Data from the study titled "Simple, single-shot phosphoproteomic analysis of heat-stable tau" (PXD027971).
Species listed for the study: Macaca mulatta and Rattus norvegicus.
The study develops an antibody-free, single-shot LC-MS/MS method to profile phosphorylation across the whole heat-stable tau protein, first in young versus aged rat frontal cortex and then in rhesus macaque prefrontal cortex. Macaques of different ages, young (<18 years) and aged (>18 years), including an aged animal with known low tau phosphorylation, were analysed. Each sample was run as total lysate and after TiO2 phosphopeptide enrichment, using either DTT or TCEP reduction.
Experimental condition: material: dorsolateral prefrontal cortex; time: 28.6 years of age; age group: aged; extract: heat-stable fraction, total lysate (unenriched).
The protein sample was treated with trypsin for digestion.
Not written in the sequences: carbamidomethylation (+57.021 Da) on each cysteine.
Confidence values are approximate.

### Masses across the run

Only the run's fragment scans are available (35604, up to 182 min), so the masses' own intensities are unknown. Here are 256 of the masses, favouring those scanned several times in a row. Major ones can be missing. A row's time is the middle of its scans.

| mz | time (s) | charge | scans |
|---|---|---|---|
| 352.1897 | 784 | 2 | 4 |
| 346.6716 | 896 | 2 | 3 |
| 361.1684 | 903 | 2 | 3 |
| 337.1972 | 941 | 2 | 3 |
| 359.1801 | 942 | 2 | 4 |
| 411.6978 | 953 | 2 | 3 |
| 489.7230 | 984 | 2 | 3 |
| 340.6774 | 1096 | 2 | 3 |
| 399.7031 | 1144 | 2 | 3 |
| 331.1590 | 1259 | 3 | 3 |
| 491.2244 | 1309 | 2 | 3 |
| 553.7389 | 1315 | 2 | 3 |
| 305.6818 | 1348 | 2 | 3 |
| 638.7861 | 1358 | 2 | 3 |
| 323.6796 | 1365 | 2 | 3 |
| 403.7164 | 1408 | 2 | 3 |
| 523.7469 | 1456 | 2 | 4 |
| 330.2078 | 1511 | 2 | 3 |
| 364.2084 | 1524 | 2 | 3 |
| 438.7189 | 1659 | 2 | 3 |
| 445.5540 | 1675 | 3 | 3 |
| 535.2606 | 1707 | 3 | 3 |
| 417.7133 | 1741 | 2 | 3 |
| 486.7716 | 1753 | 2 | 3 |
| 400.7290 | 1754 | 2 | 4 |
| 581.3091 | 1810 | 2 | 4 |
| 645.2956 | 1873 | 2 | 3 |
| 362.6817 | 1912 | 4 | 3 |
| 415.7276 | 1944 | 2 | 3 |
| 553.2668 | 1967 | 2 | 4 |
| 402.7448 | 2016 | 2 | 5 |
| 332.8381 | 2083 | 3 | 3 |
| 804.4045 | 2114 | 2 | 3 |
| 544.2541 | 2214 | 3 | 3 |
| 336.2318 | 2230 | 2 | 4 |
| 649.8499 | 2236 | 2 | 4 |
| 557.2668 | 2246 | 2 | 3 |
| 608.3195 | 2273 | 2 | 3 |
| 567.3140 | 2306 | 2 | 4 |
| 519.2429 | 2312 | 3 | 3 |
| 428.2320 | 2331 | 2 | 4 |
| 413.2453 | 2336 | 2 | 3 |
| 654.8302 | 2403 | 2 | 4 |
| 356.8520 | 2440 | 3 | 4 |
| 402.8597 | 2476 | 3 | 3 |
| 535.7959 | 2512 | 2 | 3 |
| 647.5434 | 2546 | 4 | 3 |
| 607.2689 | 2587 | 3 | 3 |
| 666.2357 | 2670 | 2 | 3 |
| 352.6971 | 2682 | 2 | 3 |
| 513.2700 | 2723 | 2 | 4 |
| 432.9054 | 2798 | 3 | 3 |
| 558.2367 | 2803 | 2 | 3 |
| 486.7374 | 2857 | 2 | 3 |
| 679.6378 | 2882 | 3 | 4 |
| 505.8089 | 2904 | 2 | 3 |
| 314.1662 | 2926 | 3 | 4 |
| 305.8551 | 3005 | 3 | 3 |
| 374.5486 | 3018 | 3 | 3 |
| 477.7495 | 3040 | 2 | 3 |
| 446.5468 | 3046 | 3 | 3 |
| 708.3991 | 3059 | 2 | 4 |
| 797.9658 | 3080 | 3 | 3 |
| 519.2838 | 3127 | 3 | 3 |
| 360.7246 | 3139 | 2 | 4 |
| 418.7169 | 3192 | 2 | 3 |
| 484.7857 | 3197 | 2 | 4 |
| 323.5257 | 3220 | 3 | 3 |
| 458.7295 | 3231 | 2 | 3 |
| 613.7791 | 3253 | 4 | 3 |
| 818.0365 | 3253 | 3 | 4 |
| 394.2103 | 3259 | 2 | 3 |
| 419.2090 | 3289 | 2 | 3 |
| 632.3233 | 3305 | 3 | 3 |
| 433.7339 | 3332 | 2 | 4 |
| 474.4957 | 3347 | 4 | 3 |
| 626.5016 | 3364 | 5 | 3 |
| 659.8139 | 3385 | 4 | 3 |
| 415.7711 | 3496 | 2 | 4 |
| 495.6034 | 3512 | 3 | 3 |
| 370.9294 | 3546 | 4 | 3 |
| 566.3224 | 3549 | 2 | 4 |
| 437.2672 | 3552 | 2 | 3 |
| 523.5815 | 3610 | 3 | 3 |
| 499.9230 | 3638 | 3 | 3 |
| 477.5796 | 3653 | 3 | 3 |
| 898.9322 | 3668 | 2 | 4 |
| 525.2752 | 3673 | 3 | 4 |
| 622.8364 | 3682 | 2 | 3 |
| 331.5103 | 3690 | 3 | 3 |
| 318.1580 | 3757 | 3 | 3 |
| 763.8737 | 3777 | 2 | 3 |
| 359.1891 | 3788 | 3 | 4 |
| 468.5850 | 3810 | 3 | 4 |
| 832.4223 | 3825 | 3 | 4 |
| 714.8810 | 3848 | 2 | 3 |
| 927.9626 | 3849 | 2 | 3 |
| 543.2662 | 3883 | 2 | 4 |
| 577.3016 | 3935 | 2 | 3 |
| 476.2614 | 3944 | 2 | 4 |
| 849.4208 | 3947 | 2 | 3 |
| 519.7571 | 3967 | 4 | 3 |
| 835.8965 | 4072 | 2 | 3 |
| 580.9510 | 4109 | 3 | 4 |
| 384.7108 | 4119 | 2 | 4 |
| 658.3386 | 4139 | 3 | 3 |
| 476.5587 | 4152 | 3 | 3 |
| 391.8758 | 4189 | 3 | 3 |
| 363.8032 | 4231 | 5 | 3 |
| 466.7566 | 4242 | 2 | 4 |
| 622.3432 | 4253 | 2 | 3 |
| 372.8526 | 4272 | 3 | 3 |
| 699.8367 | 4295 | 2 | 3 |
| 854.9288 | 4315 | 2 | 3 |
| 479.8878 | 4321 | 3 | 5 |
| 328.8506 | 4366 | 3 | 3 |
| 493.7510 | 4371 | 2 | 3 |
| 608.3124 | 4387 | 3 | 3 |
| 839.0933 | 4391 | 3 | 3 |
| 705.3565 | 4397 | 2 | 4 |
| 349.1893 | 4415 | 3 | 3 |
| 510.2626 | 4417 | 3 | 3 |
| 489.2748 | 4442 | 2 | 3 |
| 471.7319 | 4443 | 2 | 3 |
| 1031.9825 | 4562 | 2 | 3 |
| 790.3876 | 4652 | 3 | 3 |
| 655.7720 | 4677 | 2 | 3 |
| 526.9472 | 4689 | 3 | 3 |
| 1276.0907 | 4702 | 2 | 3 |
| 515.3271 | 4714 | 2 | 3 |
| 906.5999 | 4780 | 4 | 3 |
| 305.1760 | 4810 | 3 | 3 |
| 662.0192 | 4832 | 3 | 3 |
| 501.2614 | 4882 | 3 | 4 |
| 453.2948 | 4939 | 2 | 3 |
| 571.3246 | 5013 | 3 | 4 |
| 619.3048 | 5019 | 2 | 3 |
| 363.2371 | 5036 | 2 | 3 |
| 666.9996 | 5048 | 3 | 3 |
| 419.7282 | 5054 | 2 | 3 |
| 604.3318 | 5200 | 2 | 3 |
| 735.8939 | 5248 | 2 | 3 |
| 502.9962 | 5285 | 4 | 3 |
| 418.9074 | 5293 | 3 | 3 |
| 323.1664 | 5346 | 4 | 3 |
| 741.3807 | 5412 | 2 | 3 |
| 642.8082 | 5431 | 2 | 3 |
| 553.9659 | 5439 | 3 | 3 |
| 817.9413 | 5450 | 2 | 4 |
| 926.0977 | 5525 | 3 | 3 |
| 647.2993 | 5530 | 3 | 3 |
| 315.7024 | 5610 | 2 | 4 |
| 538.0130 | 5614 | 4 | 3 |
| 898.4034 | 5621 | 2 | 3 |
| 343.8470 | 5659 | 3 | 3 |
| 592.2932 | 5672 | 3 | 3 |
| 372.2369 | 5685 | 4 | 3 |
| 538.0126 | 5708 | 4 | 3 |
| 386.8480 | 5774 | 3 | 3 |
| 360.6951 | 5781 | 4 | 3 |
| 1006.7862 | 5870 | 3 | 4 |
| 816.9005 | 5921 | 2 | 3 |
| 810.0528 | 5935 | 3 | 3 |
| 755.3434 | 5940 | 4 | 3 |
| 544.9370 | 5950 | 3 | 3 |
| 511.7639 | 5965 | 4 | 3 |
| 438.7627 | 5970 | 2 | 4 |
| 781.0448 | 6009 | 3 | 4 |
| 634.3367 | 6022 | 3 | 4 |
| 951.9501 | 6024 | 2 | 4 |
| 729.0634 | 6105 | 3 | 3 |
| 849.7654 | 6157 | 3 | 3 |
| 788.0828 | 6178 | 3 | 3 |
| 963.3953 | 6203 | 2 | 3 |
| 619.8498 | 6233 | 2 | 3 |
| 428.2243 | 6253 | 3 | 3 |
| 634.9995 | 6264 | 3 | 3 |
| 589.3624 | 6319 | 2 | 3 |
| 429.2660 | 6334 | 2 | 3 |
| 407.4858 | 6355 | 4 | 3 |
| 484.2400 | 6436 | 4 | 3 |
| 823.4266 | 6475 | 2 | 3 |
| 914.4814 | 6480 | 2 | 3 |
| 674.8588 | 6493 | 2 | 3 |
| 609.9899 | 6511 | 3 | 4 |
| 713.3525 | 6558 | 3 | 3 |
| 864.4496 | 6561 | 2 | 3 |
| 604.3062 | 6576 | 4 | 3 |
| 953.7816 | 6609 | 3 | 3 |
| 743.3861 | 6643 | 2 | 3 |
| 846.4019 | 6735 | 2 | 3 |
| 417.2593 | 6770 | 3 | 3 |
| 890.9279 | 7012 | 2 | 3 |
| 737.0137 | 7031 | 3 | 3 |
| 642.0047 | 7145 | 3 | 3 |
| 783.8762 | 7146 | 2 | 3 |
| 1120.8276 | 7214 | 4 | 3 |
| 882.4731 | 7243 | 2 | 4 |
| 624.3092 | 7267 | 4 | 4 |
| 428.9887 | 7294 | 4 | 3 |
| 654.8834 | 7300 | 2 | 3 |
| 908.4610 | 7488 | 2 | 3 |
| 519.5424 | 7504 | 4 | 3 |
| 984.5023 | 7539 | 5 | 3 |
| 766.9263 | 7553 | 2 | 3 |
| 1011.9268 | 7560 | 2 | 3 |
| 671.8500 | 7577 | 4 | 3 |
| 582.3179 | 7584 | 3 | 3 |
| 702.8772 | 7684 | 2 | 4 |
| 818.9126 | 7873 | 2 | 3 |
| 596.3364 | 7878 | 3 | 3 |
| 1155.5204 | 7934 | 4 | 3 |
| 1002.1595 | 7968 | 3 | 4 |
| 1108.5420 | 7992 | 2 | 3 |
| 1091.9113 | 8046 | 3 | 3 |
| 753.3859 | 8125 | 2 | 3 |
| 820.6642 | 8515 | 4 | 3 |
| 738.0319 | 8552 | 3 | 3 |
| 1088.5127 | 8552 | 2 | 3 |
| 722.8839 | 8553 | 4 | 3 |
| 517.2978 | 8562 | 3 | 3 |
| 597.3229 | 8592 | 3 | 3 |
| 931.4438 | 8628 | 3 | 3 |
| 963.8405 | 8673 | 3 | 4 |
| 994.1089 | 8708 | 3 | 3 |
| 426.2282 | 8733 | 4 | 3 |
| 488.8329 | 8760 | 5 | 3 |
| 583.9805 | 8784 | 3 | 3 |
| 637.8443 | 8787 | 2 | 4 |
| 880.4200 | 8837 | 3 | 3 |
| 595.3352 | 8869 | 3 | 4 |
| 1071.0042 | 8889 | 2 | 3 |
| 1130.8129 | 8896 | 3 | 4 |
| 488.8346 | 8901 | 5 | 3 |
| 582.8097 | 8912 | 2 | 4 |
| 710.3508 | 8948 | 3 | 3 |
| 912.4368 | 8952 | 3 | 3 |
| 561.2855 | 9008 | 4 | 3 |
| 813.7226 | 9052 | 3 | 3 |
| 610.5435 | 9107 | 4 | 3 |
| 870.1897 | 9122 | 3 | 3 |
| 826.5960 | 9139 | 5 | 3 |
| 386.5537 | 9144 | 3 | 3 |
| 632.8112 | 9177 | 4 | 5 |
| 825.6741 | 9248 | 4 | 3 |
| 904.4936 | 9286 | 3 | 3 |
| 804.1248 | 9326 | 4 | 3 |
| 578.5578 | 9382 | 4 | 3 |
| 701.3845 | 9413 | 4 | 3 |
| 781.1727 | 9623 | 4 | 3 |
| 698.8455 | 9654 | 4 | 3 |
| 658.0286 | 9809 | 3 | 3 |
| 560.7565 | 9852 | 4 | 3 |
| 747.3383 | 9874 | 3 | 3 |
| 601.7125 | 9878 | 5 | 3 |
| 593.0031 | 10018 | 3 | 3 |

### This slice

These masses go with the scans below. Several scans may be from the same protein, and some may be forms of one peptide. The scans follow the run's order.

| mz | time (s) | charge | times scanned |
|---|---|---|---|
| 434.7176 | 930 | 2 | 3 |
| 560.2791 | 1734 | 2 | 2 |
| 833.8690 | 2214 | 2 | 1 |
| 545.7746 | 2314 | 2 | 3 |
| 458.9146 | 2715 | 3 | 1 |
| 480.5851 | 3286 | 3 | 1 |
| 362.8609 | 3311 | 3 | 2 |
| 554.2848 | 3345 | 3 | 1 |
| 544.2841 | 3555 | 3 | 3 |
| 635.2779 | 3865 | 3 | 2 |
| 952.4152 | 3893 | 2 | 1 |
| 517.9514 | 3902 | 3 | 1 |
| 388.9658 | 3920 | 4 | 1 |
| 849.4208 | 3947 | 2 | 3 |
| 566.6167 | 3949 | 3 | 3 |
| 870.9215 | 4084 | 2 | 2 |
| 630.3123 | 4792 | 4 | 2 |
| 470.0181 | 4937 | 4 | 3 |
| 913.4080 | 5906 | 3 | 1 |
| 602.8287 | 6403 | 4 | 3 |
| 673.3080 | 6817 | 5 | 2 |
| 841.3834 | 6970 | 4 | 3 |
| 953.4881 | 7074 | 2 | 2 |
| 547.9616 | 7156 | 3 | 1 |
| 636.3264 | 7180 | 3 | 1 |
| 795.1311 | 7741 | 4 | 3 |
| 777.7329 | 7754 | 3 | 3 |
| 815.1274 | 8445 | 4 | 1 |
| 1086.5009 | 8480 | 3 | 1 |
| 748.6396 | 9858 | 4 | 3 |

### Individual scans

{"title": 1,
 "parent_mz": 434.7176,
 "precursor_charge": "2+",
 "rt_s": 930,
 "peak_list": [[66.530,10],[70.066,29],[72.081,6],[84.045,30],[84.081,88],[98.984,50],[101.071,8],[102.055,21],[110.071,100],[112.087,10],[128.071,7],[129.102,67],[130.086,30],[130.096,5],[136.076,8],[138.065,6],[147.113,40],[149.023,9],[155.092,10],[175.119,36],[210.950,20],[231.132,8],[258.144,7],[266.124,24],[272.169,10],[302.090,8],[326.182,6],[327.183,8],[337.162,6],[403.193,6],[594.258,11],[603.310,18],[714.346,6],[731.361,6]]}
Sequence: HQAQEQK (prob. 99%)
Peaks accounted for: 84.045 [immonium E-H2O], 84.081 [immonium K-NH3], 101.071 [immonium Q], 102.055 [immonium E], 110.071 [immonium H], 129.102 [y1-H2O], 130.086 [y1-NH3], 147.113 [y1], 258.144 [y2-NH3], 266.124 [b2], 337.162 [b3], 594.258 [b5], 603.310 [y5], 714.346 [y6-NH3], 731.361 [y6]

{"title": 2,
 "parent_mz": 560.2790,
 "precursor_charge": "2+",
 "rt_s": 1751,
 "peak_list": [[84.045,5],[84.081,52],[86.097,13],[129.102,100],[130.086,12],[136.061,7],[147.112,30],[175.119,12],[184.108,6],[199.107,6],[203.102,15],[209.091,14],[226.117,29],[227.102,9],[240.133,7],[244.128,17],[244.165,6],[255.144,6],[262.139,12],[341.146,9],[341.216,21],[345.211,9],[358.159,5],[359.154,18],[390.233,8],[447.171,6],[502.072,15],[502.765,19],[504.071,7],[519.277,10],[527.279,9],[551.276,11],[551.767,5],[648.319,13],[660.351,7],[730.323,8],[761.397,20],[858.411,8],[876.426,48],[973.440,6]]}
Sequence: DKDLEEKDK (prob. 99%)
Peaks accounted for: 84.045 [immonium E-H2O], 84.081 [immonium K-NH3], 86.097 [immonium L/I], 129.102 [y1-H2O], 130.086 [y1-NH3], 147.112 [y1], 226.117 [b2-H2O], 227.102 [b2-NH3], 244.128 [b2], 262.139 [y2], 341.146 [b3-H2O], 358.159 [int. DLE], 359.154 [b3], 390.233 [y3], 502.765 [y8²⁺], 519.277 [y4], 551.276 [precursor-H2O²⁺], 551.767 [precursor-NH3²⁺], 648.319 [y5], 730.323 [b6], 761.397 [y6], 858.411 [b7], 876.426 [y7], 973.440 [b8]

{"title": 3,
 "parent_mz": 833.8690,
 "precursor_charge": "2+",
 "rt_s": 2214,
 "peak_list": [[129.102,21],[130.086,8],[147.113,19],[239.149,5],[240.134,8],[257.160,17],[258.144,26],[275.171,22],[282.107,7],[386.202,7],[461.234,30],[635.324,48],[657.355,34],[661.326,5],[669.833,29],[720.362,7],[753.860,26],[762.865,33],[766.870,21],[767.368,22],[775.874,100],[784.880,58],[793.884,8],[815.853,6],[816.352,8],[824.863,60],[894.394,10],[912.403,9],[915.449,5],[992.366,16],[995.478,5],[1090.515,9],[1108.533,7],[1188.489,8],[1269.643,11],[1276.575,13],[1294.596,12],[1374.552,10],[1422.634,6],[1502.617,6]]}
Sequence: ETS(ph)PTREEPVGEQK (prob. 98%)
Peaks accounted for: 129.102 [y1-H2O], 130.086 [y1-NH3], 147.113 [y1], 257.160 [y2-H2O], 258.144 [y2-NH3], 275.171 [y2], 386.202 [y3-H2O], 461.234 [y4], 635.324 [y11²⁺], 657.355 [y6], 669.833 [y12-H3PO4²⁺], 720.362 [y13-H3PO4²⁺], 784.880 [precursor-H3PO4²⁺], 824.863 [precursor-H2O²⁺], 912.403 [b8-H3PO4], 915.449 [y8], 992.366 [b8-H2O], 1108.533 [b10-H3PO4], 1188.489 [b10-H2O], 1269.643 [y11], 1294.596 [b12-H3PO4], 1374.552 [b12-H2O], 1422.634 [b13-H3PO4], 1502.617 [b13-H2O]

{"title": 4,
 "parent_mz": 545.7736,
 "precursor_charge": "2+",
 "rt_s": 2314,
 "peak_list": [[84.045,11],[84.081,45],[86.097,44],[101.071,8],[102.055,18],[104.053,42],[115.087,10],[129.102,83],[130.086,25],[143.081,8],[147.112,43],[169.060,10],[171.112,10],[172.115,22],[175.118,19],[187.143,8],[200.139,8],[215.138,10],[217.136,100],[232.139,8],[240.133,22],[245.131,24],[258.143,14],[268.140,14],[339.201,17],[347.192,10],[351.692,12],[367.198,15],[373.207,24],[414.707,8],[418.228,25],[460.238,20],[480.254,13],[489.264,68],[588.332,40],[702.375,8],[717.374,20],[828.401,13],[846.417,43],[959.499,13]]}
Sequence: MLEEKSPEK (prob. 99%)
Peaks accounted for: 84.045 [immonium E-H2O], 84.081 [immonium K-NH3], 86.097 [immonium L/I], 102.055 [immonium E], 104.053 [immonium M], 129.102 [y1-H2O], 130.086 [y1-NH3], 147.112 [y1], 217.136 [a2], 245.131 [b2], 258.143 [y2-H2O], 373.207 [y3], 414.707 [y7-H2O²⁺], 460.238 [y4], 480.254 [y8²⁺], 588.332 [y5], 717.374 [y6], 828.401 [y7-H2O], 846.417 [y7], 959.499 [y8]

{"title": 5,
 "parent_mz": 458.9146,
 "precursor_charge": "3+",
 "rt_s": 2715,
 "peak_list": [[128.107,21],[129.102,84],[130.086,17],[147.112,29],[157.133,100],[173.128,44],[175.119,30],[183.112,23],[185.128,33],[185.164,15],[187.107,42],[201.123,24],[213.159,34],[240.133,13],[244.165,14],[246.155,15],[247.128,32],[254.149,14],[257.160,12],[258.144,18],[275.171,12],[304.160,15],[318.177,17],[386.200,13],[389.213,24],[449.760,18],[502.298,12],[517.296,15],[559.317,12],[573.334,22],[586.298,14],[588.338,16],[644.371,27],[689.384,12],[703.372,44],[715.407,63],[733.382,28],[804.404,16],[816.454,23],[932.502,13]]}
Sequence: ALEQKDTALEQK as its M+1 isotope (prob. 99%)
Peaks accounted for: 129.102 [y1-H2O], 130.086 [y1-NH3], 147.112 [y1], 157.133 [a2], 185.128 [b2], 257.160 [y2-H2O], 258.144 [y2-NH3], 275.171 [y2], 386.200 [y3-H2O], 517.296 [y4], 586.298 [y10-H2O²⁺], 588.338 [y5], 689.384 [y6], 804.404 [y7], 932.502 [y8]

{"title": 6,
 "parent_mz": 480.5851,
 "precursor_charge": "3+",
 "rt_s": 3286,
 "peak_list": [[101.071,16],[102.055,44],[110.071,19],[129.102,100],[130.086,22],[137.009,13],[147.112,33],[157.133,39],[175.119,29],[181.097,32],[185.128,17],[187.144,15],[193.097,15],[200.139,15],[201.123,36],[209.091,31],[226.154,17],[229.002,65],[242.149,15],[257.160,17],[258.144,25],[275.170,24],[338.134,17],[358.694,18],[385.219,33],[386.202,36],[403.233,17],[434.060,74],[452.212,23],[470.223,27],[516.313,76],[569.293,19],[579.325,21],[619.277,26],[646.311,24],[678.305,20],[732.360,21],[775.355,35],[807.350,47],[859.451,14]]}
Sequence: EPEPKDEVLQQK (prob. 90%)
Peaks accounted for: 101.071 [immonium Q], 102.055 [a1], 129.102 [y1-H2O], 130.086 [y1-NH3], 147.112 [y1], 209.091 [b2-H2O], 257.160 [y2-H2O], 258.144 [y2-NH3], 275.170 [y2], 338.134 [b3-H2O], 385.219 [y3-H2O], 386.202 [y3-NH3], 403.233 [y3], 470.223 [int. EPKD], 516.313 [y4], 569.293 [int. PKDEV], 678.305 [b6-H2O], 807.350 [b7-H2O], 859.451 [y7]

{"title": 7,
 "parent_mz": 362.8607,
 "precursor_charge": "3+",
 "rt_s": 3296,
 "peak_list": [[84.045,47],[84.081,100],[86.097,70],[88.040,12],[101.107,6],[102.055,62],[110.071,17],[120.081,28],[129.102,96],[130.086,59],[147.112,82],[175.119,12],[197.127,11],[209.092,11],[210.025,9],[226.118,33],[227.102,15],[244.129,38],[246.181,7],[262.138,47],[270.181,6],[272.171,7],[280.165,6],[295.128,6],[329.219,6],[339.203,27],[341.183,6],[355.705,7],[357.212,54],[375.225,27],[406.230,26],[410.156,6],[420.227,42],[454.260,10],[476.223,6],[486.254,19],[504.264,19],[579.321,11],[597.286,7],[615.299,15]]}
Sequence: DKIPEEIDK (prob. 99%)
Peaks accounted for: 84.045 [immonium E-H2O], 84.081 [immonium K-NH3], 86.097 [immonium L/I], 88.040 [a1], 101.107 [immonium K], 102.055 [immonium E], 129.102 [y1-H2O], 130.086 [y1-NH3], 147.112 [y1], 226.118 [b2-H2O], 227.102 [b2-NH3], 244.129 [b2], 262.138 [y2], 329.219 [a3], 339.203 [b3-H2O], 357.212 [b3], 375.225 [y3], 454.260 [b4], 486.254 [y4-H2O], 504.264 [y4], 615.299 [y5-H2O]

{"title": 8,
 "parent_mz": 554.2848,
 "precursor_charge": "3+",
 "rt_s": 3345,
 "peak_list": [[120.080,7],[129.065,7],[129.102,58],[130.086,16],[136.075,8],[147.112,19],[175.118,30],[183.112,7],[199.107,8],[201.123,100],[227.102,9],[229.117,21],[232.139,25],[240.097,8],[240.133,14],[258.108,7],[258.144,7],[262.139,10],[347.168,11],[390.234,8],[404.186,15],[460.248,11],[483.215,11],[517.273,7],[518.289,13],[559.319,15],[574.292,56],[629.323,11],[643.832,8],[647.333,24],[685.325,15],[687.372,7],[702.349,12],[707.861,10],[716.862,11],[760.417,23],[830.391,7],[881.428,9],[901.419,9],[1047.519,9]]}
Sequence: DLEQKDTALEQKDK (prob. 99%)
Peaks accounted for: 129.102 [y1-H2O], 130.086 [y1-NH3], 147.112 [y1], 201.123 [a2], 229.117 [b2], 240.097 [int. EQ-H2O], 258.108 [int. EQ], 262.139 [y2], 390.234 [y3], 518.289 [y4], 629.323 [y5-H2O], 643.832 [y11-NH3²⁺], 647.333 [y5], 707.861 [y12-H2O²⁺], 716.862 [y12²⁺], 760.417 [y6], 830.391 [b7], 901.419 [b8], 1047.519 [y9]

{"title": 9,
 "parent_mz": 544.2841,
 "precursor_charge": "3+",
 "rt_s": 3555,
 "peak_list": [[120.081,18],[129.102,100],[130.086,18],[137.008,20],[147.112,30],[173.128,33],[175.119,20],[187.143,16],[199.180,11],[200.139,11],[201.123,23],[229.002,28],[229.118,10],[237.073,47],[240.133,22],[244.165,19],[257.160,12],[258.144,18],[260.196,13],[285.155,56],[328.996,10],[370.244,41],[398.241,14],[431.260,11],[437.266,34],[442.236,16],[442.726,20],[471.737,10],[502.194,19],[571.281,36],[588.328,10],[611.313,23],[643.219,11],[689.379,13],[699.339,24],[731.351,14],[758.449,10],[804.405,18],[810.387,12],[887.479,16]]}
Sequence: GRDLEQKDTALEQK (prob. 99%)
Peaks accounted for: 129.102 [y1-H2O], 130.086 [y1-NH3], 147.112 [y1], 257.160 [y2-H2O], 258.144 [y2-NH3], 442.236 [b4], 471.737 [b8²⁺], 571.281 [b5], 588.328 [y5], 689.379 [y6], 699.339 [b6], 804.405 [y7]

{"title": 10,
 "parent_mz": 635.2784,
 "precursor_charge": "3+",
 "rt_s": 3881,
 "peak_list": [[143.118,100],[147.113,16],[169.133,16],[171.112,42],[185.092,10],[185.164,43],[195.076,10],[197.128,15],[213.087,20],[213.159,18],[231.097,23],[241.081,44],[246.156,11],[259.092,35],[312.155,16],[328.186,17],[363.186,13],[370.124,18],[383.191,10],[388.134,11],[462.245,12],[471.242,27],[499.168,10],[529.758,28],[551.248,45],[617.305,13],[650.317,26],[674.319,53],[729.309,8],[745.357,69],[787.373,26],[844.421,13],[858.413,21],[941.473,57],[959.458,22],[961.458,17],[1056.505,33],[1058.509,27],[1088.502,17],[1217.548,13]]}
Sequence: AVEEEEEETAHVGMSEK (prob. 99%)
Peaks accounted for: 143.118 [a2], 147.113 [y1], 171.112 [b2], 363.186 [y3], 370.124 [int. EEE-H2O], 388.134 [int. EEE], 551.248 [y5], 650.317 [y6], 729.309 [y13-H2O²⁺], 787.373 [y7], 858.413 [y8], 959.458 [y9], 1088.502 [y10], 1217.548 [y11]

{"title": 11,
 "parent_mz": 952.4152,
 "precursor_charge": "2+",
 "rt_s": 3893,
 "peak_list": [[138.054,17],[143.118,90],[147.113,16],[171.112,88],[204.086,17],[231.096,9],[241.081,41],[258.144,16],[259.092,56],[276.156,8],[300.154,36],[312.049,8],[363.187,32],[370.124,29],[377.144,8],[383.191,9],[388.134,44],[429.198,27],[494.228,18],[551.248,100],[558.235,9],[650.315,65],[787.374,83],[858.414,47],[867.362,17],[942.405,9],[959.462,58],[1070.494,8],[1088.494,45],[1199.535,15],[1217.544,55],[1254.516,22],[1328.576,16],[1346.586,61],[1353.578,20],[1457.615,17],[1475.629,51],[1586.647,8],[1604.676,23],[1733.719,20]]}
The same neutral mass as scan 10, in a different charge state and at about the same time. Shared peaks include scan 10's y3, y5, y6, y7, y8, y9, y10 and y11.
Sequence: AVEEEEEETAHVGMSEK (prob. 99%)
Peaks accounted for: 143.118 [a2], 147.113 [y1], 171.112 [b2], 231.096 [int. ET], 241.081 [int. EE-H2O], 258.144 [y2-H2O], 259.092 [int. EE], 276.156 [y2], 300.154 [b3], 363.187 [y3], 370.124 [int. EEE-H2O], 388.134 [int. EEE], 429.198 [b4], 494.228 [y4], 551.248 [y5], 558.235 [b5], 650.315 [y6], 787.374 [y7], 858.414 [y8], 867.362 [y15²⁺], 959.462 [y9], 1070.494 [y10-H2O], 1088.494 [y10], 1199.535 [y11-H2O], 1217.544 [y11], 1254.516 [b11], 1328.576 [y12-H2O], 1346.586 [y12], 1353.578 [b12], 1457.615 [y13-H2O], 1475.629 [y13], 1586.647 [y14-H2O], 1604.676 [y14], 1733.719 [y15]

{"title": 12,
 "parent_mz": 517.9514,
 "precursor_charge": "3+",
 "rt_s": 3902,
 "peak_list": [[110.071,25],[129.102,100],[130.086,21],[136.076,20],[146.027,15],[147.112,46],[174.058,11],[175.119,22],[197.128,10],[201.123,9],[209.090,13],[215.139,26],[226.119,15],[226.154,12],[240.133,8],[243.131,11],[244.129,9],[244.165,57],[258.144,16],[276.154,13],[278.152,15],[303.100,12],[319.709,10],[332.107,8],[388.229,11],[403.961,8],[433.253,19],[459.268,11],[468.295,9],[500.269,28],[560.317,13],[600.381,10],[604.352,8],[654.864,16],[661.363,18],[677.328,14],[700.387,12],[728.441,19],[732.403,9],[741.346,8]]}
Sequence: DKTLEHKEVVEPK (prob. 90%)
Peaks accounted for: 110.071 [immonium H], 129.102 [y1-H2O], 130.086 [y1-NH3], 147.112 [y1], 226.119 [b2-H2O], 226.154 [y2-H2O], 244.129 [b2], 244.165 [y2], 654.864 [y11²⁺], 700.387 [y6]

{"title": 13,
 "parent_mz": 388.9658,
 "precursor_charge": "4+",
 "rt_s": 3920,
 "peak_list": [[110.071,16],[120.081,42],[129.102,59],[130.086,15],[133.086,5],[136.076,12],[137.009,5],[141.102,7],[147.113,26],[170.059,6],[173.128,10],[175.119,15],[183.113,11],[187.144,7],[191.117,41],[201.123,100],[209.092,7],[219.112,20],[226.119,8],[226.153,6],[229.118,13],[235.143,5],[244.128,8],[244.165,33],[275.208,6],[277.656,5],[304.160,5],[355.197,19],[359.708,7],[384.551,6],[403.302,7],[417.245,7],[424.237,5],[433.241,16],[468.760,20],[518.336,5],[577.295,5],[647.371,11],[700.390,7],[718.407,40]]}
Sequence: DKTLEHKEVVEPK as its M+1 isotope (prob. 90%)
Peaks accounted for: 110.071 [immonium H], 129.102 [y1-H2O], 130.086 [y1-NH3], 147.113 [y1], 226.119 [b2-H2O], 226.153 [y2-H2O], 244.128 [b2], 244.165 [y2], 355.197 [y3-H2O], 700.390 [y6]

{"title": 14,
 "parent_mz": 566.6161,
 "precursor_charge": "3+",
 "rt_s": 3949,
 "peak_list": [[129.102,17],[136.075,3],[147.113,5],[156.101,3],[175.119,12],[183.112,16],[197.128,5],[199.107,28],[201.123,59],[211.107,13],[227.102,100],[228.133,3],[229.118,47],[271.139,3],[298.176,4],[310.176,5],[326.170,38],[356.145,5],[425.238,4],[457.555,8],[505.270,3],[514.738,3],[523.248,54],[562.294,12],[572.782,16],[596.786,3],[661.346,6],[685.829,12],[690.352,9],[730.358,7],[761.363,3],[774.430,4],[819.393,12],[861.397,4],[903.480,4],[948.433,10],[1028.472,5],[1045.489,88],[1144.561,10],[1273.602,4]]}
Sequence: EVVPEVPEEQGSKDR (prob. 99%)
Peaks accounted for: 175.119 [y1], 197.128 [int. VP], 199.107 [int. PE-CO], 201.123 [a2], 211.107 [b2-H2O], 227.102 [int. PE], 229.118 [b2], 310.176 [b3-H2O], 326.170 [int. VPE], 356.145 [int. PEE], 425.238 [b4], 457.555 [y12³⁺], 505.270 [y4], 514.738 [y9-NH3²⁺], 523.248 [y9²⁺], 562.294 [y5], 572.782 [y10²⁺], 685.829 [y12²⁺], 690.352 [y6], 819.393 [y7], 948.433 [y8], 1028.472 [y9-NH3], 1045.489 [y9], 1144.561 [y10], 1273.602 [y11]

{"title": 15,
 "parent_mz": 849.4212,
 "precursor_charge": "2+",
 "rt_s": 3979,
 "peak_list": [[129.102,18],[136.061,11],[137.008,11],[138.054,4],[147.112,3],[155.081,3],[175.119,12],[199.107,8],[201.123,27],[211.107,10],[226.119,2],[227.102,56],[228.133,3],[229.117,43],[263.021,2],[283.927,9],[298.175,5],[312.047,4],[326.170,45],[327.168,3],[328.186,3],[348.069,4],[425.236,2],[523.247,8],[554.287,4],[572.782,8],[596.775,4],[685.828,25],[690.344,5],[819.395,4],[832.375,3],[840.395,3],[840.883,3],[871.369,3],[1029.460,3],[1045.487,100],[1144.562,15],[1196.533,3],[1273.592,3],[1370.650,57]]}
Same neutral mass as scan 14, at another charge and at about the same time. The peaks in common include scan 14's y6, y7, y9, y9²⁺, y10, y10²⁺, y11 and y12²⁺.
Sequence: EVVPEVPEEQGSKDR (prob. 99%)
Peaks accounted for: 175.119 [y1], 199.107 [int. PE-CO], 201.123 [a2], 211.107 [b2-H2O], 227.102 [int. PE], 229.117 [b2], 326.170 [int. VPE], 328.186 [b3], 425.236 [b4], 523.247 [y9²⁺], 554.287 [b5], 572.782 [y10²⁺], 685.828 [y12²⁺], 690.344 [y6], 819.395 [y7], 1045.487 [y9], 1144.562 [y10], 1273.592 [y11], 1370.650 [y12]

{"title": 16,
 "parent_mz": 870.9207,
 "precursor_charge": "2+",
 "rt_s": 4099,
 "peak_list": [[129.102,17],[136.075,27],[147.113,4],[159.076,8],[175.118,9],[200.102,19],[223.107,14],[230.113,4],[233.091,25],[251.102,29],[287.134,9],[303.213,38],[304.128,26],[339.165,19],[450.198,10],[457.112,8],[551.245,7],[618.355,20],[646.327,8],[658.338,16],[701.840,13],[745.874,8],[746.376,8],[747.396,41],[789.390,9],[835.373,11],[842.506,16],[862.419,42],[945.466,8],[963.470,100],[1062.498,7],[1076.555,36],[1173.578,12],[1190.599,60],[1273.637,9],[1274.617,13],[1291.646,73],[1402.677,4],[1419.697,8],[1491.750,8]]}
Sequence: YSAQTNITDESLDRK (prob. 99%)
Peaks accounted for: 129.102 [y1-H2O], 136.075 [immonium Y], 147.113 [y1], 159.076 [int. SA], 200.102 [int. AQ], 223.107 [a2], 230.113 [int. QT], 233.091 [b2-H2O], 251.102 [b2], 287.134 [int. SAQ], 303.213 [y2], 304.128 [b3-H2O], 450.198 [b4], 551.245 [b5], 618.355 [y5], 646.327 [y11²⁺], 701.840 [y12-NH3²⁺], 745.874 [y13²⁺], 746.376 [y13²⁺+i], 747.396 [y6], 789.390 [y14²⁺], 862.419 [y7], 945.466 [y8-H2O], 963.470 [y8], 1076.555 [y9], 1173.578 [y10-NH3], 1190.599 [y10], 1273.637 [y11-H2O], 1274.617 [y11-NH3], 1291.646 [y11], 1402.677 [y12-NH3], 1419.697 [y12]

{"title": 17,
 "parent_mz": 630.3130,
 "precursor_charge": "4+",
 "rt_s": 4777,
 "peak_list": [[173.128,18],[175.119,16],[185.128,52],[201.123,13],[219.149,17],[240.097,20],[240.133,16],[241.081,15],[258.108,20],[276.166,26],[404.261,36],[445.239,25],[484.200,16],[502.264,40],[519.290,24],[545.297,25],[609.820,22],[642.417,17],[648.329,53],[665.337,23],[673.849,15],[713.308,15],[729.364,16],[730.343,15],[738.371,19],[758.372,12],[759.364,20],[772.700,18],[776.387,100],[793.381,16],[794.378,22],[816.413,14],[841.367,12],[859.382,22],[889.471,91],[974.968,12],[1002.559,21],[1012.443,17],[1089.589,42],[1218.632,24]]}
Sequence: ALEEKDQTQEQESLLQEDKTR (prob. 99%)
Peaks accounted for: 173.128 [int. SL-CO], 175.119 [y1], 185.128 [b2], 201.123 [int. SL], 240.097 [int. QE-H2O], 258.108 [int. QE], 276.166 [y2], 404.261 [y3], 445.239 [y7²⁺], 502.264 [y4-NH3], 519.290 [y4], 545.297 [y9²⁺], 609.820 [y10²⁺], 648.329 [y5], 665.337 [y11-NH3²⁺], 673.849 [y11²⁺], 729.364 [y12-H2O²⁺], 738.371 [y12²⁺], 758.372 [y6-H2O], 759.364 [y6-NH3], 776.387 [y6], 889.471 [y7], 1002.559 [y8], 1089.589 [y9], 1218.632 [y10]

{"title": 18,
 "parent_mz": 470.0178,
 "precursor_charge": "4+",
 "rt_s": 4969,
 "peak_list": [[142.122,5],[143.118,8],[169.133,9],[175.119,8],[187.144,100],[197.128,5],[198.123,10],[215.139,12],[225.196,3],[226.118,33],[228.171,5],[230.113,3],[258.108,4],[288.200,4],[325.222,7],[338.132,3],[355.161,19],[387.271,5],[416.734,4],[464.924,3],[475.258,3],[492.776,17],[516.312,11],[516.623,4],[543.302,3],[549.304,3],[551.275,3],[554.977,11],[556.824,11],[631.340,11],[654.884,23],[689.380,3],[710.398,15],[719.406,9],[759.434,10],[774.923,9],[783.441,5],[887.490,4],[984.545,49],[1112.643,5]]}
Sequence: TLPQEPVKPQKDEVLR (prob. 99%)
Peaks accounted for: 175.119 [y1], 187.144 [a2], 197.128 [b2-H2O], 198.123 [int. PQ-CO], 215.139 [b2], 226.118 [int. PQ], 228.171 [int. VK], 230.113 [int. QE-CO], 258.108 [int. QE], 288.200 [y2], 325.222 [int. PVK], 355.161 [int. PQE], 387.271 [y3], 492.776 [y8²⁺], 516.312 [y4], 554.977 [y14³⁺], 556.824 [y9²⁺], 631.340 [y5], 654.884 [y11²⁺], 710.398 [y12-H2O²⁺], 719.406 [y12²⁺], 759.434 [y6], 774.923 [y13-NH3²⁺], 783.441 [y13²⁺], 887.490 [y7], 984.545 [y8], 1112.643 [y9]

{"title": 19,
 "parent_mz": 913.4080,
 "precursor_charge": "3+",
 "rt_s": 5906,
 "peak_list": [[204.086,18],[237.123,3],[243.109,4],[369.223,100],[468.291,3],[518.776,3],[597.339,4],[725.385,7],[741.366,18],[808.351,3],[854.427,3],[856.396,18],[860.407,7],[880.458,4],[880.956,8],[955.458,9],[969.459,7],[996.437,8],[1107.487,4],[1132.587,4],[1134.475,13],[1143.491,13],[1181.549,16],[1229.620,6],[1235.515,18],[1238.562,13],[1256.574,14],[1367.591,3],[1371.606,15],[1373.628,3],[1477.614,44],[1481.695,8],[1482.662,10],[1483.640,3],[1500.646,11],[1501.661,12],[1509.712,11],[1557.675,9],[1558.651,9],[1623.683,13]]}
Sequence: YTEERESTFLDEGPDDEQEVPPR (prob. 99%)
Peaks accounted for: 237.123 [a2], 369.223 [y3], 468.291 [y4], 597.339 [y5], 725.385 [y6], 808.351 [b6], 854.427 [y7], 969.459 [y8], 996.437 [b8], 1143.491 [b9], 1181.549 [y10], 1238.562 [y11], 1256.574 [b10], 1367.591 [y12], 1371.606 [b11], 1482.662 [y13], 1483.640 [b12-NH3], 1500.646 [b12], 1501.661 [b12+i], 1557.675 [b13]

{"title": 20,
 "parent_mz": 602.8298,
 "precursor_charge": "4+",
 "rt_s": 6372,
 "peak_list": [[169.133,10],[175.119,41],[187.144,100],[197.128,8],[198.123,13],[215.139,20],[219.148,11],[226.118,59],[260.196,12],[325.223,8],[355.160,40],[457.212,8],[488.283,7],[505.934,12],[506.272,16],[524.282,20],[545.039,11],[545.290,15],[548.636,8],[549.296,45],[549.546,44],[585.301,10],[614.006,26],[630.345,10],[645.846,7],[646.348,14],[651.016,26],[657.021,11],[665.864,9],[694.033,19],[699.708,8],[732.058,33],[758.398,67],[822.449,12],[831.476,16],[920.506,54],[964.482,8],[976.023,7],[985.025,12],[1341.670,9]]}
Against scan 18, this peptide measures about 531.25 Da heavier. Recurring here: that scan's b2 and y1. Moved by the same mass, divided by the ion's charge: that scan's y8²⁺ to 758.398 (y12²⁺ here), y9²⁺ to 822.449 (y13²⁺ here), y11²⁺ to 920.506 (y15²⁺ here), y12²⁺ to 985.025 (y16²⁺ here), y14³⁺ to 732.058 (y18³⁺ here).
Sequence: TLPQEPVKPQKDEVLRYPDR (prob. 90%)
Peaks accounted for: 175.119 [y1], 187.144 [a2], 197.128 [b2-H2O], 198.123 [int. PQ-CO], 215.139 [b2], 226.118 [int. PQ], 325.223 [int. PVK], 355.160 [int. PQE], 505.934 [y12³⁺], 506.272 [y12³⁺+i], 524.282 [y8²⁺], 548.636 [y13³⁺], 549.296 [y18⁴⁺], 549.546 [y18⁴⁺+i], 614.006 [y15³⁺], 645.846 [y10²⁺], 657.021 [y16³⁺], 699.708 [y17³⁺], 732.058 [y18³⁺], 758.398 [y12²⁺], 822.449 [y13²⁺], 920.506 [y15²⁺], 976.023 [y16-H2O²⁺], 985.025 [y16²⁺]

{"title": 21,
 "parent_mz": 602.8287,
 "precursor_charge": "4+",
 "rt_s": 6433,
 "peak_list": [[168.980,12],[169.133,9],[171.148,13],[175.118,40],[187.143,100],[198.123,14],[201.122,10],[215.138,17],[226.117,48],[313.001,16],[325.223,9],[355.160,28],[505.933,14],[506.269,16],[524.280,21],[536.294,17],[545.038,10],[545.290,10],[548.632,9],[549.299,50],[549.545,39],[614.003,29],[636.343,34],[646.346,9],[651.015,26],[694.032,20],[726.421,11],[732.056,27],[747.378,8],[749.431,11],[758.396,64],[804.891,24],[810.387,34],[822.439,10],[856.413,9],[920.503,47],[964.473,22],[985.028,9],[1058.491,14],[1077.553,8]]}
Same precursor as scan 20. The peaks in common include that scan's y12²⁺, y12³⁺, y13²⁺, y13³⁺, y15²⁺, y15³⁺, y16²⁺ and y18³⁺.
Sequence: TLPQEPVKPQKDEVLRYPDR (prob. 90%)
Peaks accounted for: 175.118 [y1], 187.143 [a2], 198.123 [int. PQ-CO], 215.138 [b2], 226.117 [int. PQ], 325.223 [int. PVK], 355.160 [int. PQE], 505.933 [y12³⁺], 506.269 [y12³⁺+i], 524.280 [y8²⁺], 548.632 [y13³⁺], 614.003 [y15³⁺], 732.056 [y18³⁺], 758.396 [y12²⁺], 822.439 [y13²⁺], 920.503 [y15²⁺], 985.028 [y16²⁺]

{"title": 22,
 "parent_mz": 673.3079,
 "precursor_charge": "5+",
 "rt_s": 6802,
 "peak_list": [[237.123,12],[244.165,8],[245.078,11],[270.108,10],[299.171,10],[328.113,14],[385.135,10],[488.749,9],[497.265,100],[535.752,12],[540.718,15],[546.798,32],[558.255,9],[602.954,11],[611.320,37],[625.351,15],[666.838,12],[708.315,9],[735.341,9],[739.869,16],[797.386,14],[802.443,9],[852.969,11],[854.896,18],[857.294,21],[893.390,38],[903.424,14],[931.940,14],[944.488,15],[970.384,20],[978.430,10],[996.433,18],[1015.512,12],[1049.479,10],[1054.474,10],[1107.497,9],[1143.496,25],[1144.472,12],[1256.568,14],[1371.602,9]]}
Compared with scan 19, this peptide measures about 624.30 Da heavier. The peaks in common include scan 19's b8, b9, b10 and b11.
Sequence: YTEERESTFLDEGPDDEQEVPPREHTTR (prob. 90%)
Peaks accounted for: 237.123 [a2], 245.078 [int. DE], 270.108 [int. GPD], 328.113 [int. PDD], 385.135 [int. GPDD], 488.749 [y8-NH3²⁺], 497.265 [y8²⁺], 546.798 [y9²⁺], 611.320 [y10²⁺], 666.838 [y11-NH3²⁺], 739.869 [y12²⁺], 797.386 [y13²⁺], 854.896 [y14²⁺], 903.424 [y15²⁺], 931.940 [y16²⁺], 996.433 [b8], 1143.496 [b9], 1256.568 [b10], 1371.602 [b11]

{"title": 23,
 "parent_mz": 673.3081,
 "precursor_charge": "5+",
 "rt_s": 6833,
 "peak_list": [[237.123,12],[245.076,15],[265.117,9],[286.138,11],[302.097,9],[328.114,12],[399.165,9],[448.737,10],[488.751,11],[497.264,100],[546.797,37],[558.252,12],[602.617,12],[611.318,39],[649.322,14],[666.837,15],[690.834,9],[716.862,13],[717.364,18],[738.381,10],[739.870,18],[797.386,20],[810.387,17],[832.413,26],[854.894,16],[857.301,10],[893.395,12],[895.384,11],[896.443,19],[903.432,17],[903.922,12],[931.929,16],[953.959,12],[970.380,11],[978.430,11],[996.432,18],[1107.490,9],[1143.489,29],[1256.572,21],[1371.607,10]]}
The same precursor as scan 22. Shared peaks include scan 22's y8²⁺, y9²⁺, y10²⁺, y12²⁺, y13²⁺, y14²⁺, y15²⁺ and y16²⁺.
Sequence: YTEERESTFLDEGPDDEQEVPPREHTTR (prob. 99%)
Peaks accounted for: 237.123 [a2], 245.076 [int. DE], 265.117 [b2], 302.097 [int. DEG], 328.114 [int. PDD], 448.737 [y7²⁺], 488.751 [y8-NH3²⁺], 497.264 [y8²⁺], 546.797 [y9²⁺], 602.617 [y15³⁺], 611.318 [y10²⁺], 666.837 [y11-NH3²⁺], 739.870 [y12²⁺], 797.386 [y13²⁺], 854.894 [y14²⁺], 895.384 [b7], 903.432 [y15²⁺], 931.929 [y16²⁺], 978.430 [b8-H2O], 996.432 [b8], 1143.489 [b9], 1256.572 [b10], 1371.607 [b11]

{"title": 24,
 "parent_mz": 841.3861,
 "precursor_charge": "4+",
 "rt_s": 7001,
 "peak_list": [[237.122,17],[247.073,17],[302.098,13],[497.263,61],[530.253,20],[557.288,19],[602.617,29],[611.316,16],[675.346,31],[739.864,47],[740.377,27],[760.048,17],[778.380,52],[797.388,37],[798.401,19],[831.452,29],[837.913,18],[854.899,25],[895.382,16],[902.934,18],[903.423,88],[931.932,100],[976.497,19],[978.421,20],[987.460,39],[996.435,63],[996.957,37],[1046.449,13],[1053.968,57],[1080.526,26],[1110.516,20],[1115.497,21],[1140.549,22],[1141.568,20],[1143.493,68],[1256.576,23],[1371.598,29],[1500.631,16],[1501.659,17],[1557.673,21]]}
The same neutral mass as scan 23, in a different charge state, but 3 min later. Recurring here: that scan's y8²⁺, y10²⁺, y12²⁺, y13²⁺, y14²⁺, y15²⁺, y15³⁺ and y16²⁺.
Sequence: YTEERESTFLDEGPDDEQEVPPREHTTR (prob. 90%)
Peaks accounted for: 237.122 [a2], 302.098 [int. DEG], 497.263 [y8²⁺], 602.617 [y15³⁺], 611.316 [y10²⁺], 675.346 [y11²⁺], 739.864 [y12²⁺], 797.388 [y13²⁺], 854.899 [y14²⁺], 895.382 [b7], 903.423 [y15²⁺], 931.932 [y16²⁺], 976.497 [y8-NH3], 978.421 [b8-H2O], 987.460 [y17-H2O²⁺], 996.435 [b8], 1053.968 [y18²⁺], 1110.516 [y19²⁺], 1115.497 [a9], 1143.493 [b9], 1256.576 [b10], 1371.598 [b11], 1500.631 [b12], 1557.673 [b13]

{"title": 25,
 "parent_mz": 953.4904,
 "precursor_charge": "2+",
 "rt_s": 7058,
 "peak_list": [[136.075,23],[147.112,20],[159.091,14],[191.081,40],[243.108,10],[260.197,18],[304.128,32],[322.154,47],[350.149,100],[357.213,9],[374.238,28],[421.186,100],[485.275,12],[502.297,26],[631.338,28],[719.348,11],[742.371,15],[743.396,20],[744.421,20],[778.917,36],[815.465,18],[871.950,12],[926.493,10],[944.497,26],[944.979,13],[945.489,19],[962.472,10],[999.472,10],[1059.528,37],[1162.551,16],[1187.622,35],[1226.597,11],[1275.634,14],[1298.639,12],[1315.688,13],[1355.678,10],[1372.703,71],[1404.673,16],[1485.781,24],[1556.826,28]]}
Sequence: YWALGQKDEALEQNIK (prob. 99%)
Peaks accounted for: 136.075 [immonium Y], 147.112 [y1], 159.091 [immonium W], 243.108 [int. QN], 260.197 [y2], 322.154 [a2], 350.149 [b2], 357.213 [y3-NH3], 374.238 [y3], 421.186 [b3], 485.275 [y4-NH3], 502.297 [y4], 631.338 [y5], 719.348 [b6], 743.396 [y13²⁺], 744.421 [y6], 778.917 [y14²⁺], 815.465 [y7], 871.950 [y15²⁺], 926.493 [y8-H2O], 944.497 [y8], 944.979 [precursor-NH3²⁺], 945.489 [precursor-NH3²⁺+i], 962.472 [b8], 1059.528 [y9], 1162.551 [b10], 1187.622 [y10], 1275.634 [b11], 1315.688 [y11], 1355.678 [y12-NH3], 1372.703 [y12], 1404.673 [b12], 1485.781 [y13], 1556.826 [y14]

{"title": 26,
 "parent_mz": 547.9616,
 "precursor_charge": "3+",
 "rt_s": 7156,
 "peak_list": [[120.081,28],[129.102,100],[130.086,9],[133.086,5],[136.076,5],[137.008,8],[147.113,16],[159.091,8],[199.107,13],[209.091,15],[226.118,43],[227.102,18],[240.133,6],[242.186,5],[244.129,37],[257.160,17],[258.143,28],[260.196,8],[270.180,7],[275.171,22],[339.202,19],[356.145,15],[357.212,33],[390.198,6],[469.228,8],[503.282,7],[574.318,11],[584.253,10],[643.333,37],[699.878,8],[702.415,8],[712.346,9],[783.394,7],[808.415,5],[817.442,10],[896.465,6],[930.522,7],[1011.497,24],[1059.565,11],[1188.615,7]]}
Relative to scan 7, the neutral mass is about 555.30 Da heavier. The peaks in common include that scan's b2, b3 and y1. Moved by the same mass: that scan's y2 to 817.442 (y7 here), y3 to 930.522 (y8 here), y4 to 1059.565 (y9 here).
Sequence: DKIPEEIDKALDQK (prob. 99%)
Peaks accounted for: 129.102 [y1-H2O], 130.086 [y1-NH3], 147.113 [y1], 226.118 [b2-H2O], 227.102 [b2-NH3], 242.186 [int. KI], 244.129 [b2], 257.160 [y2-H2O], 258.143 [y2-NH3], 275.171 [y2], 339.202 [b3-H2O], 356.145 [int. PEE], 357.212 [b3], 390.198 [y3], 469.228 [int. IPEE], 503.282 [y4], 574.318 [y5], 584.253 [int. PEEID], 643.333 [y11²⁺], 699.878 [y12²⁺], 702.415 [y6], 712.346 [b6], 808.415 [b7-NH3], 817.442 [y7], 930.522 [y8], 1059.565 [y9], 1188.615 [y10]

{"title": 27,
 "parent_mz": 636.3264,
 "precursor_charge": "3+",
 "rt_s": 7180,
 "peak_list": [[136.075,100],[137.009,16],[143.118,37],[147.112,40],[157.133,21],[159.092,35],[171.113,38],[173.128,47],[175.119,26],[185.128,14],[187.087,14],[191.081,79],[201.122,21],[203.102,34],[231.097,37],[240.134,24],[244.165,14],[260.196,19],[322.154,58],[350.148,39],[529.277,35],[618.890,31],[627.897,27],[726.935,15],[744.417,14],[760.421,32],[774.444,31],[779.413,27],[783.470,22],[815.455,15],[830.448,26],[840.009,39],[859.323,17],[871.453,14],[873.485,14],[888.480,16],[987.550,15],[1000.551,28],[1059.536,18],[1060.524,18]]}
Sequence: YWALGQKDEALEQNIK as its M+1 isotope (prob. 40%) / YWALGQ(deam)KDEALEQNIK (prob. 25%)
Peaks accounted for (first sequence): 136.075 [immonium Y], 147.112 [y1], 159.092 [immonium W], 260.196 [y2], 322.154 [a2], 350.148 [b2], 744.417 [y6], 815.455 [y7], 1059.536 [y9]

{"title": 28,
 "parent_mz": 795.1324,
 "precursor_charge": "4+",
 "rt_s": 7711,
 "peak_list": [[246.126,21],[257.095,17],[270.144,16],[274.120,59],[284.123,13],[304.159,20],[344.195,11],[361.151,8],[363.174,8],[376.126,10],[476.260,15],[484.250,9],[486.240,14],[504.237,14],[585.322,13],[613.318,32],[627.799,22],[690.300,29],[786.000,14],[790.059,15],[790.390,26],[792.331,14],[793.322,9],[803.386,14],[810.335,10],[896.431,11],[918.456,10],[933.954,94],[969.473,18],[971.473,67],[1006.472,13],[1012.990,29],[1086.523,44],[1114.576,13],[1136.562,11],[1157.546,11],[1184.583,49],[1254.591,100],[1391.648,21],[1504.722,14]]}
Sequence: LCSQYGTPVFSAPGHALHPGEPALGEAEER (prob. 99%)
Peaks accounted for: 246.126 [a2], 274.120 [b2], 284.123 [int. PGE], 304.159 [y2], 344.195 [int. PVF], 361.151 [b3], 363.174 [int. APGH], 376.126 [int. CSQ], 476.260 [int. PGHAL], 486.240 [y9²⁺], 504.237 [y4], 613.318 [int. PGHALH], 627.799 [y12²⁺], 690.300 [y6], 790.059 [y23³⁺], 790.390 [y23³⁺+i], 792.331 [b7-H2O], 793.322 [b7-NH3], 803.386 [y7], 810.335 [b7], 933.954 [y18²⁺], 969.473 [y19²⁺], 971.473 [y9], 1006.472 [b9], 1012.990 [y20²⁺], 1086.523 [y21²⁺], 1157.546 [y11], 1184.583 [y23²⁺], 1254.591 [y12], 1391.648 [y13], 1504.722 [y14]

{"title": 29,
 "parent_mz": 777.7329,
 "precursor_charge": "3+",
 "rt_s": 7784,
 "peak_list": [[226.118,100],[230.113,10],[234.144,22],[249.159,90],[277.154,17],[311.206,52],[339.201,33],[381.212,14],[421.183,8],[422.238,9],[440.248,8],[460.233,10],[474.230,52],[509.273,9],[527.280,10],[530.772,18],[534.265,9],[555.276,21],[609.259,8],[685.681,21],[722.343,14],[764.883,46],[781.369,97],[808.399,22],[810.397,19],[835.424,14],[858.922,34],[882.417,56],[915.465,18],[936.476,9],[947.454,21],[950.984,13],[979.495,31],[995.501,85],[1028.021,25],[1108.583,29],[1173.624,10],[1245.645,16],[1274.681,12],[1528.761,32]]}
Sequence: YLPGAITSPGEHILTPESSFSK (prob. 99%)
Peaks accounted for: 226.118 [int. PGA], 234.144 [y2], 249.159 [a2], 277.154 [b2], 339.201 [int. LPGA], 381.212 [y3], 421.183 [int. PGEH], 440.248 [int. PGAIT], 527.280 [int. PGAITS], 534.265 [int. PGEHI], 555.276 [y5], 685.681 [y20³⁺], 764.883 [y14²⁺], 781.369 [y7], 808.399 [y15²⁺], 858.922 [y16²⁺], 882.417 [y8], 915.465 [y17²⁺], 950.984 [y18²⁺], 979.495 [y19²⁺], 995.501 [y9], 1028.021 [y20²⁺], 1108.583 [y10], 1245.645 [y11], 1528.761 [y14]

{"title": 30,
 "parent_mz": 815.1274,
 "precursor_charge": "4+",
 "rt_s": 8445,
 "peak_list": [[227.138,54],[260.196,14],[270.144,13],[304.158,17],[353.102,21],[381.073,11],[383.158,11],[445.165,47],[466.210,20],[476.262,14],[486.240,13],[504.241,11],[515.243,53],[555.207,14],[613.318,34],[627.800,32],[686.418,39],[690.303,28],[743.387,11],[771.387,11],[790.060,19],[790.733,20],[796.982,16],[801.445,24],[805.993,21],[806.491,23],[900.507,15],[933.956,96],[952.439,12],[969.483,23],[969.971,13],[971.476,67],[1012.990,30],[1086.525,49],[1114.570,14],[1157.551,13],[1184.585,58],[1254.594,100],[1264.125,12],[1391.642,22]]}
Sequence: LCSQYGT(ph)PVFSAPGHALHPGEPALGEAEER (prob. 30%) / LCSQY(ph)GTPVFSAPGHALHPGEPALGEAEER (prob. 30%) / LCS(ph)QYGTPVFSAPGHALHPGEPALGEAEER (prob. 30%)
Peaks accounted for (first sequence): 304.158 [y2], 476.262 [int. PGHAL], 486.240 [y9²⁺], 504.241 [y4], 613.318 [int. PGHALH], 627.800 [y12²⁺], 690.303 [y6], 790.060 [y23³⁺], 933.956 [y18²⁺], 969.483 [y19²⁺], 971.476 [y9], 1012.990 [y20²⁺], 1086.525 [y21²⁺], 1184.585 [y23²⁺], 1254.594 [y12], 1391.642 [y13]

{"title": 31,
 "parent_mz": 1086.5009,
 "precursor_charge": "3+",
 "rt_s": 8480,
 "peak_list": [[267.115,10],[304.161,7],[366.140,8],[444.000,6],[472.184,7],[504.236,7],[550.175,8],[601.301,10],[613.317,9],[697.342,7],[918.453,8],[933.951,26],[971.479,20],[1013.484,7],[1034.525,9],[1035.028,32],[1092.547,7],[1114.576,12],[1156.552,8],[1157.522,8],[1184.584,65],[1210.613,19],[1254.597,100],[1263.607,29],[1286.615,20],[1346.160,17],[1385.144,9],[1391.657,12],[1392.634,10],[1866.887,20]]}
Sequence: LCS(ph)QYGTPVFSAPGHALHPGEPALGEAEER (prob. 35%) / LCSQYGT(ph)PVFSAPGHALHPGEPALGEAEER (prob. 30%) / LCSQY(ph)GTPVFSAPGHALHPGEPALGEAEER (prob. 25%)
Peaks accounted for (first sequence): 304.161 [y2], 504.236 [y4], 613.317 [int. PGHALH], 933.951 [y18²⁺], 971.479 [y9], 1157.522 [y11], 1184.584 [y23²⁺], 1254.597 [y12], 1263.607 [y25²⁺], 1391.657 [y13], 1866.887 [y18]

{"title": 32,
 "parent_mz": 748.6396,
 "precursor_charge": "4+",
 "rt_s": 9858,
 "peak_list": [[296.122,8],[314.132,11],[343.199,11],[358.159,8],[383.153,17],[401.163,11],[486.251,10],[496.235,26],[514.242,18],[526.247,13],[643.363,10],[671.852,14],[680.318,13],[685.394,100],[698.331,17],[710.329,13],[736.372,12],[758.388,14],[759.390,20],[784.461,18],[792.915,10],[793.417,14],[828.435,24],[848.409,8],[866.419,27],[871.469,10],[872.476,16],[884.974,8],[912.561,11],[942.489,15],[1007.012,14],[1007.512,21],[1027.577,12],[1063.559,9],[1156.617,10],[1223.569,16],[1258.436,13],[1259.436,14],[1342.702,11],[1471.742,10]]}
Sequence: SPESLPSPALEDIAIEWEDKVPGLKDR (prob. 98%)
Peaks accounted for: 296.122 [b3-H2O], 314.132 [b3], 343.199 [y6²⁺], 358.159 [int. LED], 383.153 [b4-H2O], 401.163 [b4], 486.251 [a5], 496.235 [b5-H2O], 514.242 [b5], 526.247 [int. PALED], 671.852 [y11²⁺], 680.318 [b7-H2O], 685.394 [y6], 698.331 [b7], 736.372 [y12²⁺], 784.461 [y7], 792.915 [y13²⁺], 793.417 [y13²⁺+i], 828.435 [y14²⁺], 848.409 [b9-H2O], 866.419 [b9], 884.974 [y15²⁺], 912.561 [y8], 942.489 [y16²⁺], 1007.012 [y17²⁺], 1007.512 [y17²⁺+i], 1027.577 [y9], 1063.559 [y18²⁺], 1156.617 [y10], 1223.569 [b12], 1342.702 [y11], 1471.742 [y12]

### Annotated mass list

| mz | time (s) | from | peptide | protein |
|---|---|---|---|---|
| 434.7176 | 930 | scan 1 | HQAQEQK | Microtubule associated protein 1A (G7MX09) |
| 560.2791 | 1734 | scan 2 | DKDLEEKDK | Microtubule associated protein 1A (G7MX09) |
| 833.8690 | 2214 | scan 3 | ETS(ph)PTREEPVGEQK | Microtubule associated protein 1A (G7MX09) |
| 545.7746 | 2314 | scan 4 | MLEEKSPEK | Microtubule associated protein 1A (G7MX09) |
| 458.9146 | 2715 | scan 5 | ALEQKDTALEQK as its M+1 isotope | Microtubule associated protein 1A (G7MX09) |
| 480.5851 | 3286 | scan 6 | EPEPKDEVLQQK | Microtubule associated protein 1A (G7MX09) |
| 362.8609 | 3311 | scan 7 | DKIPEEIDK | Microtubule associated protein 1A (G7MX09) |
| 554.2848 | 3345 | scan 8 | DLEQKDTALEQKDK | Microtubule associated protein 1A (G7MX09) |
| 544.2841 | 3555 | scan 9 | GRDLEQKDTALEQK | Microtubule associated protein 1A (G7MX09) |
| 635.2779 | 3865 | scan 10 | AVEEEEEETAHVGMSEK | Microtubule associated protein 1A (G7MX09) |
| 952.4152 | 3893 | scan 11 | AVEEEEEETAHVGMSEK | Microtubule associated protein 1A (G7MX09) |
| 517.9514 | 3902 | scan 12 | DKTLEHKEVVEPK | Microtubule associated protein 1A (G7MX09) |
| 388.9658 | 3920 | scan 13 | DKTLEHKEVVEPK as its M+1 isotope | Microtubule associated protein 1A (G7MX09) |
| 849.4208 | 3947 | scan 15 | EVVPEVPEEQGSKDR | Microtubule associated protein 1A (G7MX09) |
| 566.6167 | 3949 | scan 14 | EVVPEVPEEQGSKDR | Microtubule associated protein 1A (G7MX09) |
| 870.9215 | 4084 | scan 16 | YSAQTNITDESLDRK | Microtubule associated protein 1A (G7MX09) |
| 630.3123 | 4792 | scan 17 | ALEEKDQTQEQESLLQEDKTR | Microtubule associated protein 1A (G7MX09) |
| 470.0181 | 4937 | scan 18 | TLPQEPVKPQKDEVLR | Microtubule associated protein 1A (G7MX09) |
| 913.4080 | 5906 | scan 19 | YTEERESTFLDEGPDDEQEVPPR | Microtubule associated protein 1A (G7MX09) |
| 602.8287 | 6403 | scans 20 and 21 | TLPQEPVKPQKDEVLRYPDR | Microtubule associated protein 1A (G7MX09) |
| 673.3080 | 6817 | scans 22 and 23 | YTEERESTFLDEGPDDEQEVPPREHTTR | Microtubule associated protein 1A (G7MX09) |
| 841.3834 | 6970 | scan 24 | YTEERESTFLDEGPDDEQEVPPREHTTR | Microtubule associated protein 1A (G7MX09) |
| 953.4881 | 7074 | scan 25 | YWALGQKDEALEQNIK | Microtubule associated protein 1A (G7MX09) |
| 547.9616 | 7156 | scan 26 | DKIPEEIDKALDQK | Microtubule associated protein 1A (G7MX09) |
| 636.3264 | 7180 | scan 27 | YWALGQKDEALEQNIK as its M+1 isotope (only a guess) | Microtubule associated protein 1A (G7MX09), if the peptide is right |
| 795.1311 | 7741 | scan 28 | LCSQYGTPVFSAPGHALHPGEPALGEAEER | Microtubule associated protein 1A (G7MX09) |
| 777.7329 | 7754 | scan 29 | YLPGAITSPGEHILTPESSFSK | Microtubule associated protein 1A (G7MX09) |
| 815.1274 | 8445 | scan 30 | LCSQYGT(ph)PVFSAPGHALHPGEPALGEAEER (site uncertain) | Microtubule associated protein 1A (G7MX09) |
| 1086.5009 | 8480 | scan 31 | LCS(ph)QYGTPVFSAPGHALHPGEPALGEAEER (site uncertain) | Microtubule associated protein 1A (G7MX09) |
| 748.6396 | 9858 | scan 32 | SPESLPSPALEDIAIEWEDKVPGLKDR | Microtubule associated protein 1A (G7MX09) |

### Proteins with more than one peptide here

- Scans 1, 2, 3, 4, 5, 6, 7, 8, 9, 10, 11, 12, 13, 14, 15, 16, 17, 18, 19, 20, 21, 22, 23, 24, 25, 26, 28, 29, 30, 31 and 32: 23 peptides of Microtubule associated protein 1A (EGK_17426, G7MX09). These scans cover residues 832-846, 1175-1221, 1362-1381, 1511-1525, 1542-1590, 1598-1622, 1651-1666, 1672-1680, 1695-1706, 1770-1783, 1815-1821, 1836-1872, 1876-1884, 1933-1946 and 2002-2029 of its 2992 residues. Scan 27 may belong here too.